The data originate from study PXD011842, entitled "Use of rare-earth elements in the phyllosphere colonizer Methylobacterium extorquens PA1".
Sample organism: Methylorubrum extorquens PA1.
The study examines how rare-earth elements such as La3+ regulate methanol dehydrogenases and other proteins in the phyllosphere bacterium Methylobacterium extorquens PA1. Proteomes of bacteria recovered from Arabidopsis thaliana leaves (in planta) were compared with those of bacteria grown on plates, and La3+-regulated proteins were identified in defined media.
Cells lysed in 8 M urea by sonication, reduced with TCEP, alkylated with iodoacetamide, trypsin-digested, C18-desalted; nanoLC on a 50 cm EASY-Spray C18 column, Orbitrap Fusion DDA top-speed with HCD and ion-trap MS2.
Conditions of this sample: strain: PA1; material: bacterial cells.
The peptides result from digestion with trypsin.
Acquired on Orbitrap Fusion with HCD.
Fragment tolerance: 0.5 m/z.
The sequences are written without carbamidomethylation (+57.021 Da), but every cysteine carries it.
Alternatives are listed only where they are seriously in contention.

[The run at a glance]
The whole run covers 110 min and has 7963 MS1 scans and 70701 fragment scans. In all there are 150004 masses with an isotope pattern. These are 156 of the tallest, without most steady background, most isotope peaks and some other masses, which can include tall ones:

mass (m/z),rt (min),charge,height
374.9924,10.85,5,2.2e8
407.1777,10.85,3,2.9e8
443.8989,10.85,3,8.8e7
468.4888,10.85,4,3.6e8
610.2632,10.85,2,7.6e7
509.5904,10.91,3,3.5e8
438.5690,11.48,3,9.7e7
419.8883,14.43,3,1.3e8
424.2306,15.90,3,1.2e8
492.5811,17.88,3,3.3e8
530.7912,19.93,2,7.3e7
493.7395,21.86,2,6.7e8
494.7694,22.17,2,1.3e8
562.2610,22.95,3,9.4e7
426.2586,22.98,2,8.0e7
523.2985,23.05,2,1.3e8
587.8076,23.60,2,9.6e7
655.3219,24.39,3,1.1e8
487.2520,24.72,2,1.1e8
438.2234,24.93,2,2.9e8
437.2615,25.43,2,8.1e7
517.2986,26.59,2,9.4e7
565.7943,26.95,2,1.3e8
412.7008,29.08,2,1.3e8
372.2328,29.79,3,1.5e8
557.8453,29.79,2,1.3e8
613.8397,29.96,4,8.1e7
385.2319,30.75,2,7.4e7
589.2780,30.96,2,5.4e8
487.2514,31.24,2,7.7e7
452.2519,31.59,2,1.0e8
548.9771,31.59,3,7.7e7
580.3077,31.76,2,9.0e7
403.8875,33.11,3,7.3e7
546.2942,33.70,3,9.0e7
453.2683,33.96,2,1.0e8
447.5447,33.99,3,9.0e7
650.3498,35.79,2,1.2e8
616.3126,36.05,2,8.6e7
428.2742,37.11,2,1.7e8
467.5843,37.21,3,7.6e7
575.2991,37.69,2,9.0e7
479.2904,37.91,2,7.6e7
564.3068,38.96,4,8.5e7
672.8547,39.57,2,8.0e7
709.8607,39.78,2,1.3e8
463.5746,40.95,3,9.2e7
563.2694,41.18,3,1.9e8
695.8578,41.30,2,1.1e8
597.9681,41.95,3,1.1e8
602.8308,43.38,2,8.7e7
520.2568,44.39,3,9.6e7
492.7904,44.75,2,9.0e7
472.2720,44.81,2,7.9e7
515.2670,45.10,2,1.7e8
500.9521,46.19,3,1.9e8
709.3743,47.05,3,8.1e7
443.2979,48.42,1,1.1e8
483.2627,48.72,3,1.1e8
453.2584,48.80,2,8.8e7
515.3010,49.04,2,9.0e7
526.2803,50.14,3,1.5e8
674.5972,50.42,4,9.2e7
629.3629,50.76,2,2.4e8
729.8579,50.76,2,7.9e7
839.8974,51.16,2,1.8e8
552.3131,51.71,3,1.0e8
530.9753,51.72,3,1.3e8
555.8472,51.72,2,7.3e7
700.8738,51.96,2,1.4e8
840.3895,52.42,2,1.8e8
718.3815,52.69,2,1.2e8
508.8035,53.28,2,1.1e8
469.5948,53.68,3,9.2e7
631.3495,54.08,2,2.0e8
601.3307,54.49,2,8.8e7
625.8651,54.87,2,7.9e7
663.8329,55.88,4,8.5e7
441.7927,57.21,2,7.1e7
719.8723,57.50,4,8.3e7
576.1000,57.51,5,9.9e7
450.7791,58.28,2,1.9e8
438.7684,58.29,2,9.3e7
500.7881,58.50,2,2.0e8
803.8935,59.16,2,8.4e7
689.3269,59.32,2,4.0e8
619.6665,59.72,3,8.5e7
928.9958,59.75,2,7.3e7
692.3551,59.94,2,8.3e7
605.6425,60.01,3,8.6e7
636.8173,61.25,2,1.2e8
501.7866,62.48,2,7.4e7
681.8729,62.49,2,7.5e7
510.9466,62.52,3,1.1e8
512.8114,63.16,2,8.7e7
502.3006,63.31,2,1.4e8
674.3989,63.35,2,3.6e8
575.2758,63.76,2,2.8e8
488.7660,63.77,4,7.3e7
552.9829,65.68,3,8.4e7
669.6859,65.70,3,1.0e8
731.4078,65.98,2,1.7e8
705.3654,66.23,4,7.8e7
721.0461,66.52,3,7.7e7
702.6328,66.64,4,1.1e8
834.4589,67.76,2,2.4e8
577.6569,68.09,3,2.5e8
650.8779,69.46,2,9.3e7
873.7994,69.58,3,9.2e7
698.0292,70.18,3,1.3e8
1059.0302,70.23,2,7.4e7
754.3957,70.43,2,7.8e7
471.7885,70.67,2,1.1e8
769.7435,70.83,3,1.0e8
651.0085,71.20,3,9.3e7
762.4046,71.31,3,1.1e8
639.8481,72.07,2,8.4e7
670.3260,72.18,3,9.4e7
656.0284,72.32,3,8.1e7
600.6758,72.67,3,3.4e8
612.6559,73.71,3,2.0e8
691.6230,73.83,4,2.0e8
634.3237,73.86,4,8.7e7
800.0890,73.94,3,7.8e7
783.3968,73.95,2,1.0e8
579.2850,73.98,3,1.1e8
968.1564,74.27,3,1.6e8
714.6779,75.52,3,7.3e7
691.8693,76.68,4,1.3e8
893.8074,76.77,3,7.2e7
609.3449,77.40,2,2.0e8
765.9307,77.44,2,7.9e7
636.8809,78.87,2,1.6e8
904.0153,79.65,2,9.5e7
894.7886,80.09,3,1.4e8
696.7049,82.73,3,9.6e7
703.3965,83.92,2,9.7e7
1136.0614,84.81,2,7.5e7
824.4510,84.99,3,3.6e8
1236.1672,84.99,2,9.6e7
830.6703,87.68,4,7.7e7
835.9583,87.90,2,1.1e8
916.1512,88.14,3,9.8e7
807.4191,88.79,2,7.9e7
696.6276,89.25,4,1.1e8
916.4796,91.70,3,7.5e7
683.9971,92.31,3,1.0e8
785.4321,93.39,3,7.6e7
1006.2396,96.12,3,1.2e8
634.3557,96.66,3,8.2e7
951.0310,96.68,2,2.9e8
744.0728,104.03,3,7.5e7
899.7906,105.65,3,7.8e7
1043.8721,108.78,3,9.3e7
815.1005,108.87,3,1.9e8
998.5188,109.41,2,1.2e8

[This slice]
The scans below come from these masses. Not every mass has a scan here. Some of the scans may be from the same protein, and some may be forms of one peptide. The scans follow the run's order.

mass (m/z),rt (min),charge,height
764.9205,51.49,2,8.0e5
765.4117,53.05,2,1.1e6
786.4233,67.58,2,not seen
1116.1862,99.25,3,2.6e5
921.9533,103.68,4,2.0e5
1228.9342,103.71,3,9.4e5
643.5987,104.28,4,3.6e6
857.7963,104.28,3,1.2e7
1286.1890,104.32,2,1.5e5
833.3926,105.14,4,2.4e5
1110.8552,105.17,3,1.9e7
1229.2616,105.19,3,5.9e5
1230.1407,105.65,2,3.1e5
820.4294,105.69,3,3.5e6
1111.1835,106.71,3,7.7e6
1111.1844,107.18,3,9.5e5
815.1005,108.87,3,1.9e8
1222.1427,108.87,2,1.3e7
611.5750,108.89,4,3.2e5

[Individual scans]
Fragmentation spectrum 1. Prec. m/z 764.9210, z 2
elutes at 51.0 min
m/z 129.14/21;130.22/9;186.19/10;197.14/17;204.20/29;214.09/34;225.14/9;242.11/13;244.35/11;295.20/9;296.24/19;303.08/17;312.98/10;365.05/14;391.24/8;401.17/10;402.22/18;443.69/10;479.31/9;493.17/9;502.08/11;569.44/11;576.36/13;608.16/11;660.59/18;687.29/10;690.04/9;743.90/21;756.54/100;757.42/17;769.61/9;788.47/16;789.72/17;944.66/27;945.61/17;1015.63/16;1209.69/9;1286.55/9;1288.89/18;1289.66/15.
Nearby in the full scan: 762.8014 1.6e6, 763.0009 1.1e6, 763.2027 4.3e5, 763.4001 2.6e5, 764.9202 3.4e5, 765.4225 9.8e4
Identified fragments:
y2 +GK: 204.20
y3 +V: 303.08
y4 +V: 402.22
y8: 788.47
y10 +GV: 944.66
y11 +A: 1015.63
b2 +QI: 242.11
b3 +A: 312.98
y1-H2O: 129.14
y2-H2O: 186.19
b2-NH3: 225.14
b3-H2O: 295.20
b3-NH3: 296.24
b13-NH3: 1209.69
a2: 214.09
y10 13C: 945.61
Matches:
#1 QIASNAGVEGSIVVGK: 99%
Source protein: Chaperonin GroEL (groEL, A0A1S1NYT7, Methylorubrum extorquens)

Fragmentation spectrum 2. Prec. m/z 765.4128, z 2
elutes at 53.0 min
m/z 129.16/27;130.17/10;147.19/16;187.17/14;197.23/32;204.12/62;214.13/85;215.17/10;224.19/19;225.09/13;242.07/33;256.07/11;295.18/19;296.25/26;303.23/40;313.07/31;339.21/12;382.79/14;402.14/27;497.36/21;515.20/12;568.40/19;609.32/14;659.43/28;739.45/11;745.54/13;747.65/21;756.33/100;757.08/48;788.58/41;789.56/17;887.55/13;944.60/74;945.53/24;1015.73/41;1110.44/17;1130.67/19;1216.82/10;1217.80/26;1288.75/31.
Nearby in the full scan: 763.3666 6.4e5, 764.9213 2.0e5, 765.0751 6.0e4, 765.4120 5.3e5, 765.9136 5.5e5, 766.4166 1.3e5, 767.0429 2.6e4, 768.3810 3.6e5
Against scan 1, the neutral mass is about 0.98 Da heavier. The peaks in common include that scan's b2, b3, y2, y3, y4, y8, y10 and y11.
Identified fragments:
y1 +K: 147.19
y2 +G: 204.12
y3 +V: 303.23
y4 +V: 402.14
y7 +GSI: 659.43
y8 +E: 788.58
y9 +V: 887.55
y10 +G: 944.60
y11 +A: 1015.73
y12 +N[+0.9840]: 1130.67
y13 +S: 1217.80
y13(2+): 609.32
y14 +A: 1288.75
b2 +QI: 242.07
b3 +A: 313.07
b5 +SN[+0.9840]: 515.20
y1-H2O: 129.16
y2-NH3: 187.17
b2-H2O: 224.19
b3-H2O: 295.18
b3-NH3: 296.25
b6-H2O: 568.40
a2: 214.13
b5-H2O or y5-H2O: 497.36
prec-H2O(2+): 756.33
y8 13C: 789.56
y10 13C: 945.53
Matches:
#1 QIASN[+0.9840]AGVEGSIVVGK: 99%
Source protein: Chaperonin GroEL (groEL, A0A1S1NYT7, Methylorubrum extorquens)

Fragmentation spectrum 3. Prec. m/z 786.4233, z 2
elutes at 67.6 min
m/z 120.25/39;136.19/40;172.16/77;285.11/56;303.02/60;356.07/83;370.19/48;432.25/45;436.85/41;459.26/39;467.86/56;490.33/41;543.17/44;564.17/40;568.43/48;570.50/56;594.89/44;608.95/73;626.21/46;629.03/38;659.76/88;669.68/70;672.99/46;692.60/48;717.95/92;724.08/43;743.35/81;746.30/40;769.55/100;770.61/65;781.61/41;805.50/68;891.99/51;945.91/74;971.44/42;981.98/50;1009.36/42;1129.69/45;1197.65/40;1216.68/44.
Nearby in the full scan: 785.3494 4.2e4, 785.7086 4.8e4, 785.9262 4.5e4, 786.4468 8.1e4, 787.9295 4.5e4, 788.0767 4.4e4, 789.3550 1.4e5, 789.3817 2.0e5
Identified fragments:
y3 +VGK: 303.02
y12: 1129.69
y13 +S: 1216.68
y13(2+): 608.95
b1 +[+43.0058]-Q: 172.16
b2 +I: 285.11
b3 +A: 356.07
Matches:
#1 [+43.0058]-QIASNAGVEGSIVVGK: 40%
Source protein: Chaperonin GroEL (groEL, A0A1S1NYT7, Methylorubrum extorquens), if the peptide is right

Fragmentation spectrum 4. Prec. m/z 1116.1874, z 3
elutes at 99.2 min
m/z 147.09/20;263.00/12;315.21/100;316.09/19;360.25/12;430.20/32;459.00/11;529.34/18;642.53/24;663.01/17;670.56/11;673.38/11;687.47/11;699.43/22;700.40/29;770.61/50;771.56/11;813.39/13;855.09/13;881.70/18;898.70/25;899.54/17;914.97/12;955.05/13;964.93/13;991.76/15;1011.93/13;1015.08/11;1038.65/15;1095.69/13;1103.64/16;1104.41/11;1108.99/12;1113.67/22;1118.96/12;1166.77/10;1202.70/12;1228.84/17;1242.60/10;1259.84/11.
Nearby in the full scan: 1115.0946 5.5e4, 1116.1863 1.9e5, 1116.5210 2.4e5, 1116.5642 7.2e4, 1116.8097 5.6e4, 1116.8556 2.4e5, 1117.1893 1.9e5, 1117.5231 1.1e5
Identified fragments:
y1 +K: 147.09
y3 +PA: 315.21
y4 +D: 430.20
y5 +V: 529.34
y6 +I: 642.53
y7 +G: 699.43
y8 +A: 770.61
y9 +Q: 898.70
y18(2+): 1011.93
b7: 687.47
b13(2+): 663.01
y19-H2O(2+): 1038.65
y8 13C: 771.56
y9 13C: 899.54
Matches:
#1 ITDNGGETFGFNAQTEEYVDM[+15.9949]IQAGIVDPAK: 90%
Source protein: Chaperonin GroEL (groEL, A0A1S1NYT7, Methylorubrum extorquens)

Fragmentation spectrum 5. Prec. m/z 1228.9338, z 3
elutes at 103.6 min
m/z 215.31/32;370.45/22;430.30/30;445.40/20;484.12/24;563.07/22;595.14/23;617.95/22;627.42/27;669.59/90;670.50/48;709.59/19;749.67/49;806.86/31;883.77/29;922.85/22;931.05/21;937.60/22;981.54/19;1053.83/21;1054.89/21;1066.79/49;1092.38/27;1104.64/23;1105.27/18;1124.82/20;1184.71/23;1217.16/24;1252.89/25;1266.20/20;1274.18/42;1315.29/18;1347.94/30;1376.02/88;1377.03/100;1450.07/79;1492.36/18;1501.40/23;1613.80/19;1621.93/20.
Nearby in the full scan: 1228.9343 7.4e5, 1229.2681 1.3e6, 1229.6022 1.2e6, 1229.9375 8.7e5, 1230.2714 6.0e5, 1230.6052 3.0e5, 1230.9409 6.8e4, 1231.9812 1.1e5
Identified fragments:
y6: 669.59
y8 +VD: 883.77
y10 +GI: 1053.83
y11 +A: 1124.82
y11(2+): 563.07
y12 +Q: 1252.89
y15(2+) +DMI: 806.86
y17(2+) +YV: 937.60
y19(2+) +EE: 1066.79
y25(2+): 1376.02
b2 +IT: 215.31
y6 13C: 670.50
Matches:
#1 ITDNGGETFGFNAQTEEYVDMIQAGIVDPAKVVR: 90%
Source protein: Chaperonin GroEL (groEL, A0A1S1NYT7, Methylorubrum extorquens)

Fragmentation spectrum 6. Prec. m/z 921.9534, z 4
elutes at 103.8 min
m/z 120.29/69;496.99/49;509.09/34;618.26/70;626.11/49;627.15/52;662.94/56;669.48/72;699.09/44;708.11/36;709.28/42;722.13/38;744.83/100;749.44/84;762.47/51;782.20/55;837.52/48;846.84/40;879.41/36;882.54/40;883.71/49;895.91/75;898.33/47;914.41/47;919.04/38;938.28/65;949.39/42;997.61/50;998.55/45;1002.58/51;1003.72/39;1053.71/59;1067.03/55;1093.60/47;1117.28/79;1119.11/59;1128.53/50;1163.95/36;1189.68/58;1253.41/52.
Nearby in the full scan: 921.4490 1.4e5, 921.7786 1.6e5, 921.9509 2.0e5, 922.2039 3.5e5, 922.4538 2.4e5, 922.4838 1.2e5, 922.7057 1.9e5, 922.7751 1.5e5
The same neutral mass as scan 5, at another charge and at about the same time. The peaks in common include scan 5's y6, y8, y10 and y19(2+).
Identified fragments:
y6: 669.48
y8 +VD: 883.71
y10 +GI: 1053.71
y19(2+): 1067.03
y20(2+) +T: 1117.28
b12: 1253.41
imm(F): 120.29
Matches:
#1 ITDNGGETFGFNAQTEEYVDMIQAGIVDPAKVVR: 90%
Source protein: Chaperonin GroEL (groEL, A0A1S1NYT7, Methylorubrum extorquens)

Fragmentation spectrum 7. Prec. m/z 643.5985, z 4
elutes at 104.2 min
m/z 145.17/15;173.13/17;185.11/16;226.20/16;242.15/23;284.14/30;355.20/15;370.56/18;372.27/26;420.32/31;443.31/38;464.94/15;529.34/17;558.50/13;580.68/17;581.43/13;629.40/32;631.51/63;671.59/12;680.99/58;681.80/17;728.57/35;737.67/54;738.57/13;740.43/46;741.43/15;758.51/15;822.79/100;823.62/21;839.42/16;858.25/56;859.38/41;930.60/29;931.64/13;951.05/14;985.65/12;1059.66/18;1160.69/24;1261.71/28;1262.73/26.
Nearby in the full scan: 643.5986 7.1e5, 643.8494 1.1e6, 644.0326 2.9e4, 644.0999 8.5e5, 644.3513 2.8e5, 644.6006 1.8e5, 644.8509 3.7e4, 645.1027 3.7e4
Identified fragments:
y3 +PKK: 372.27
y4 +A: 443.31
y5 +D: 558.50
y6 +A: 629.40
y7 +V: 728.57
y9 +AM: 930.60
y10 +E: 1059.66
y11 +T: 1160.69
y12 +T: 1261.71
y12(2+): 631.51
y13(2+) +V: 680.99
y14(2+) +L: 737.67
y16(2+) +GL: 822.79
y17(2+) +A: 858.25
y19(2+) +SV: 951.05
b2 +TA: 173.13
b5 +LQD: 529.34
b8 +AAS: 758.51
b10(2+) +VA: 464.94
b11 +G: 985.65
y3-NH3: 355.20
b8-H2O: 740.43
b9-H2O: 839.42
a2: 145.17
y9 13C: 931.64
y12 13C: 1262.73
Matches:
#1 TALQDAASVAGLLVTTEAMVADAPKK: 99%
Source protein: Chaperonin GroEL (groEL, A0A1S1NYT7, Methylorubrum extorquens)

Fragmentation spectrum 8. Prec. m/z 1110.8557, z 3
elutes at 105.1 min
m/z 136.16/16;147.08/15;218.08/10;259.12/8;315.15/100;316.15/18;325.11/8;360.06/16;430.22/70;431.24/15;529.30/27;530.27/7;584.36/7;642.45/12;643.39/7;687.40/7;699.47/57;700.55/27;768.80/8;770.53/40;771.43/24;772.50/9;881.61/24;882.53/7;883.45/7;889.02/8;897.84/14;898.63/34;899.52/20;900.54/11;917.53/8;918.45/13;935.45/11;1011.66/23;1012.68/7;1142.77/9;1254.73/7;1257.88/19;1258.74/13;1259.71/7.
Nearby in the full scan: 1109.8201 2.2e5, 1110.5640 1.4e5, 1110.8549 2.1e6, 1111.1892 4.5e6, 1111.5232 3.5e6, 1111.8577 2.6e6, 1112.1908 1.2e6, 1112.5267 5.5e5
Relative to scan 4, the neutral mass is about 16.00 Da lighter. Shared peaks include scan 4's y1, y3, y4, y5, y6, y7, y8 and y9.
Identified fragments:
y1 +K: 147.08
y2 +A: 218.08
y3 +P: 315.15
y4 +D: 430.22
y5 +V: 529.30
y6 +I: 642.45
y7 +G: 699.47
y8 +A: 770.53
y9 +Q: 898.63
y10 +I: 1011.66
y11 +M: 1142.77
y12 +D: 1257.88
b7: 687.40
b9 +TF: 935.45
y9-NH3: 881.61
b9-H2O: 917.53
b9-NH3: 918.45
b15-H2O(2+) or b15-NH3(2+): 768.80
imm(Y): 136.16
y4 13C: 431.24
y5 13C: 530.27
y7 13C: 700.55
y9-NH3 13C: 882.53
y9 13C: 899.52
y10 13C: 1012.68
y12 13C: 1258.74
Matches:
#1 ITDNGGETFGFNAQTEEYVDMIQAGIVDPAK: 99%
Source protein: Chaperonin GroEL (groEL, A0A1S1NYT7, Methylorubrum extorquens)

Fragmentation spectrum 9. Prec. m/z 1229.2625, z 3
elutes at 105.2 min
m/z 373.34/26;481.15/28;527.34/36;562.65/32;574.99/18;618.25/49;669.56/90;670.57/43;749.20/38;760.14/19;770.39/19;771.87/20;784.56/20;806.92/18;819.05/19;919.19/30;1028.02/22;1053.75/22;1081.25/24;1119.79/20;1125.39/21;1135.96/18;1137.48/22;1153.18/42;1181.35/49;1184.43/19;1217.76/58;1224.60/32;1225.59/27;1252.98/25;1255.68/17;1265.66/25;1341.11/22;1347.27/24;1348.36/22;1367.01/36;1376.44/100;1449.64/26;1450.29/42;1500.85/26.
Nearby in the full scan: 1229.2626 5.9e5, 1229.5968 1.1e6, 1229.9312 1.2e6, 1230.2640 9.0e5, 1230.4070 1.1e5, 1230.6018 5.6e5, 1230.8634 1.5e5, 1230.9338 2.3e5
Identified fragments:
y3 +VVR: 373.34
y6 +PAK: 669.56
y7 +D: 784.56
y10 +GIV: 1053.75
y10(2+): 527.34
y13 +IQ[+0.9840]A: 1367.01
y21(2+): 1181.35
y25(2+): 1376.44
y26(2+) +F: 1449.64
y31(3+): 1119.79
b8-H2O: 770.39
y6 13C: 670.57
Matches:
#1 ITDNGGETFGFNAQTEEYVDMIQ[+0.9840]AGIVDPAKVVR: 20%
#2 ITDNGGETFGFN[+0.9840]AQTEEYVDMIQAGIVDPAKVVR: 10%
#3 ITDN[+0.9840]GGETFGFNAQTEEYVDMIQAGIVDPAKVVR: 5%
Source protein: Chaperonin GroEL (groEL, A0A1S1NYT7, Methylorubrum extorquens), if the peptide is right

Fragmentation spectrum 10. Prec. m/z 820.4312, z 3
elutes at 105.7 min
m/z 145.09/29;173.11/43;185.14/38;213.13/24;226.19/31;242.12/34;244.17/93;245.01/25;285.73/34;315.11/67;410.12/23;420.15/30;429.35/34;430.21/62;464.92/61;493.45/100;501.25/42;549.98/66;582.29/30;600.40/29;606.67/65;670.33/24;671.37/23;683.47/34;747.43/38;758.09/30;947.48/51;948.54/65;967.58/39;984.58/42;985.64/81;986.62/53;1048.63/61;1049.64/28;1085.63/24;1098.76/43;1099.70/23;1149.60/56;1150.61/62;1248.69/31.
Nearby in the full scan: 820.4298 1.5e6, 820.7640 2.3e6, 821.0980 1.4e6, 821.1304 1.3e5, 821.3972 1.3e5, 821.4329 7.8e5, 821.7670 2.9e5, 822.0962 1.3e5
Relative to scan 7, the neutral mass is about 112.09 Da lighter. Shared peaks include scan 7's b2 and b11. Shifted by that mass: that scan's y10 to 947.48 (y9 here), y11 to 1048.63 (y10 here), y12 to 1149.60 (y11 here).
Identified fragments:
y2 +PK: 244.17
y3 +A: 315.11
y4 +D: 430.21
y5 +A: 501.25
y6 +V: 600.40
y7 +M[+15.9949]: 747.43
y8(2+) +A: 410.12
y9 +E: 947.48
y10 +T: 1048.63
y11 +T: 1149.60
y12 +V: 1248.69
b2 +TA: 173.11
b11: 985.64
b12(2+) +L: 549.98
b13(2+) +L: 606.67
y2-H2O: 226.19
b6-H2O: 582.29
a2: 145.09
b11 13C: 986.62
y10 13C: 1049.64
Matches:
#1 TALQDAASVAGLLVTTEAM[+15.9949]VADAPK: 99%
Source protein: Chaperonin GroEL (groEL, A0A1S1NYT7, Methylorubrum extorquens)

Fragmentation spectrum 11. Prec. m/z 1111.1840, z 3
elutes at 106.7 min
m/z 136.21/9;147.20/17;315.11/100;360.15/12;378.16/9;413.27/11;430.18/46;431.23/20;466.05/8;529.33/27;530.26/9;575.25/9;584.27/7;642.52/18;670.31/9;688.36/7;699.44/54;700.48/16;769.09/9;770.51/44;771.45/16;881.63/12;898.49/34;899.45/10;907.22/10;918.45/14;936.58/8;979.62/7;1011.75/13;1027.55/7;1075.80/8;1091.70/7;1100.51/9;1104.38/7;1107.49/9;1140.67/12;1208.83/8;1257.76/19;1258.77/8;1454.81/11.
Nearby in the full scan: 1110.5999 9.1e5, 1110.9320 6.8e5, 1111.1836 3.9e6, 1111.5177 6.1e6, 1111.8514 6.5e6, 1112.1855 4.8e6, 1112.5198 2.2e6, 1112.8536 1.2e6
Relative to scan 8, this peptide measures about 0.98 Da heavier. Shared peaks include that scan's y4, y5, y6, y7, y8, y9, y10 and y12.
Identified fragments:
y1 +K: 147.20
y3 +PA: 315.11
y4 +D: 430.18
y5 +V: 529.33
y6 +I: 642.52
y7 +G: 699.44
y8 +A: 770.51
y9 +Q: 898.49
y10 +I: 1011.75
y12 +DM: 1257.76
b7: 688.36
b9 +TF: 936.58
b11 +GF: 1140.67
b17(2+): 907.22
y4-NH3: 413.27
y9-NH3: 881.63
b7-H2O: 670.31
b9-H2O: 918.45
b15-H2O(2+): 769.09
b18-H2O(2+): 979.62
b22-H2O(2+): 1208.83
imm(Y): 136.21
y5 13C: 530.26
y7 13C: 700.48
y8 13C: 771.45
y9 13C: 899.45
y12 13C: 1258.77
Matches:
#1 ITDN[+0.9840]GGETFGFNAQTEEYVDMIQAGIVDPAK: 80%
Source protein: Chaperonin GroEL (groEL, A0A1S1NYT7, Methylorubrum extorquens), if the peptide is right

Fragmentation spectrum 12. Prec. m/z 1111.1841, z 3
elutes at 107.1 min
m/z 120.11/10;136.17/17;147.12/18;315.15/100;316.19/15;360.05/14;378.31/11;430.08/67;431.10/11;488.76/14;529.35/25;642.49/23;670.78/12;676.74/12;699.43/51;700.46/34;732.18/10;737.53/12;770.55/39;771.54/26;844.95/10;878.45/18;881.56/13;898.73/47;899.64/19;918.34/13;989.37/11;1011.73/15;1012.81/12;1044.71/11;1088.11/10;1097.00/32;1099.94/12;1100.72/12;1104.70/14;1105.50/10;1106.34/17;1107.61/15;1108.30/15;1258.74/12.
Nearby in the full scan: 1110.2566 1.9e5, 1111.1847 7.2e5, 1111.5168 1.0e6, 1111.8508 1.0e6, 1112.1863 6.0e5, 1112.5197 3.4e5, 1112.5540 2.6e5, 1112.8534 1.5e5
Compared with scan 8, the neutral mass is about 0.99 Da heavier. Recurring here: scan 8's y3, y4, y5, y6, y7, y8, y9 and y10.
Identified fragments:
y1 +K: 147.12
y3 +PA: 315.15
y4 +D: 430.08
y5 +V: 529.35
y6 +I: 642.49
y7 +G: 699.43
y8 +A: 770.55
y9 +Q: 898.73
y10 +I: 1011.73
y20(2+): 1097.00
y9-NH3: 881.56
b9-H2O: 918.34
imm(F): 120.11
imm(Y): 136.17
y4 13C: 431.10
y9 13C: 899.64
y10 13C: 1012.81
Matches:
#1 ITDN[+0.9840]GGETFGFNAQTEEYVDMIQAGIVDPAK: 60%
#2 ITDNGGETFGFN[+0.9840]AQTEEYVDMIQAGIVDPAK: 10%
#3 ITDNGGETFGFNAQTEEYVDMIQ[+0.9840]AGIVDPAK: 10%
Source protein: Chaperonin GroEL (groEL, A0A1S1NYT7, Methylorubrum extorquens), if the peptide is right

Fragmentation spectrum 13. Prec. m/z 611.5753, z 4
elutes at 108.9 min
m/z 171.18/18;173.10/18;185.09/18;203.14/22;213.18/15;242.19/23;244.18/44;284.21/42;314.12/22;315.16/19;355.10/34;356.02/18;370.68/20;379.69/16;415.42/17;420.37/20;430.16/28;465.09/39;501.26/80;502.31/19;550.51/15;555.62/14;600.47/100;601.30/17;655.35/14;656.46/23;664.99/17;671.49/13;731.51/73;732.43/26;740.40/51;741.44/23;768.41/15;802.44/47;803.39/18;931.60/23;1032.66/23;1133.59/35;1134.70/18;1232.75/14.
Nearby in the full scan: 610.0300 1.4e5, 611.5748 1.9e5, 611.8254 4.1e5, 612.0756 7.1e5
Compared with scan 10, this peptide measures about 16.00 Da lighter. The peaks in common include that scan's b2, y2, y4 and y5. Shifted by that mass: scan 10's y7 to 731.51, y9 to 931.60, y10 to 1032.66, y11 to 1133.59, y12 to 1232.75.
Identified fragments:
y2 +PK: 244.18
y4 +DA: 430.16
y5 +A: 501.26
y7 +MV: 731.51
y8 +A: 802.44
y9 +E: 931.60
y10 +T: 1032.66
y11 +T: 1133.59
y12 +V: 1232.75
b2 +TA: 173.10
b7: 671.49
b8(2+) +S: 379.69
b8-H2O: 740.40
y6 or b6: 600.47
y5 13C: 502.31
y7 13C: 732.43
b8-H2O 13C: 741.44
y8 13C: 803.39
y11 13C: 1134.70
Matches:
#1 TALQDAASVAGLLVTTEAMVADAPK: 99%
Source protein: Chaperonin GroEL (groEL, A0A1S1NYT7, Methylorubrum extorquens)

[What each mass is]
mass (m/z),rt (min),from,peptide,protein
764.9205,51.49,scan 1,QIASNAGVEGSIVVGK,groEL
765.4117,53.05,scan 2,QIASN[+0.9840]AGVEGSIVVGK,groEL
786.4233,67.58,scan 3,[+43.0058]-QIASNAGVEGSIVVGK (only a guess),"groEL, if the peptide is right"
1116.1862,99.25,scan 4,ITDNGGETFGFNAQTEEYVDM[+15.9949]IQAGIVDPAK,groEL
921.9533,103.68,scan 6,ITDNGGETFGFNAQTEEYVDMIQAGIVDPAKVVR,groEL
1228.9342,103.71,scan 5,ITDNGGETFGFNAQTEEYVDMIQAGIVDPAKVVR,groEL
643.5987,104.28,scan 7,TALQDAASVAGLLVTTEAMVADAPKK,groEL
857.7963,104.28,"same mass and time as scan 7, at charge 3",TALQDAASVAGLLVTTEAMVADAPKK,groEL
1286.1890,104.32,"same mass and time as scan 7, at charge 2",TALQDAASVAGLLVTTEAMVADAPKK,groEL
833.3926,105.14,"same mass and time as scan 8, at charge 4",ITDNGGETFGFNAQTEEYVDMIQAGIVDPAK,groEL
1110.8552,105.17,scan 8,ITDNGGETFGFNAQTEEYVDMIQAGIVDPAK,groEL
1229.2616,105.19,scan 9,ITDNGGETFGFNAQTEEYVDMIQ[+0.9840]AGIVDPAKVVR (only a guess),"groEL, if the peptide is right"
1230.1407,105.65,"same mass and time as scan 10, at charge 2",TALQDAASVAGLLVTTEAM[+15.9949]VADAPK,groEL
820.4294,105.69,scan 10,TALQDAASVAGLLVTTEAM[+15.9949]VADAPK,groEL
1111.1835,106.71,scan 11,ITDN[+0.9840]GGETFGFNAQTEEYVDMIQAGIVDPAK (uncertain),"groEL, if the peptide is right"
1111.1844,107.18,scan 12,ITDN[+0.9840]GGETFGFNAQTEEYVDMIQAGIVDPAK (uncertain),"groEL, if the peptide is right"
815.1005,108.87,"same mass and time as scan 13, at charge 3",TALQDAASVAGLLVTTEAMVADAPK,groEL
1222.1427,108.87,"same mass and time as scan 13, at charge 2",TALQDAASVAGLLVTTEAMVADAPK,groEL
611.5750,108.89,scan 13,TALQDAASVAGLLVTTEAMVADAPK,groEL

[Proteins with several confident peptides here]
- Scans 1, 2, 4, 5, 6, 7, 8, 10 and 13: 5 peptides of Chaperonin GroEL (groEL, A0A1S1NYT7, Methylorubrum extorquens). These scans cover residues 453-528 of its 546 residues. Scans 3, 9, 11 and 12 may belong here too.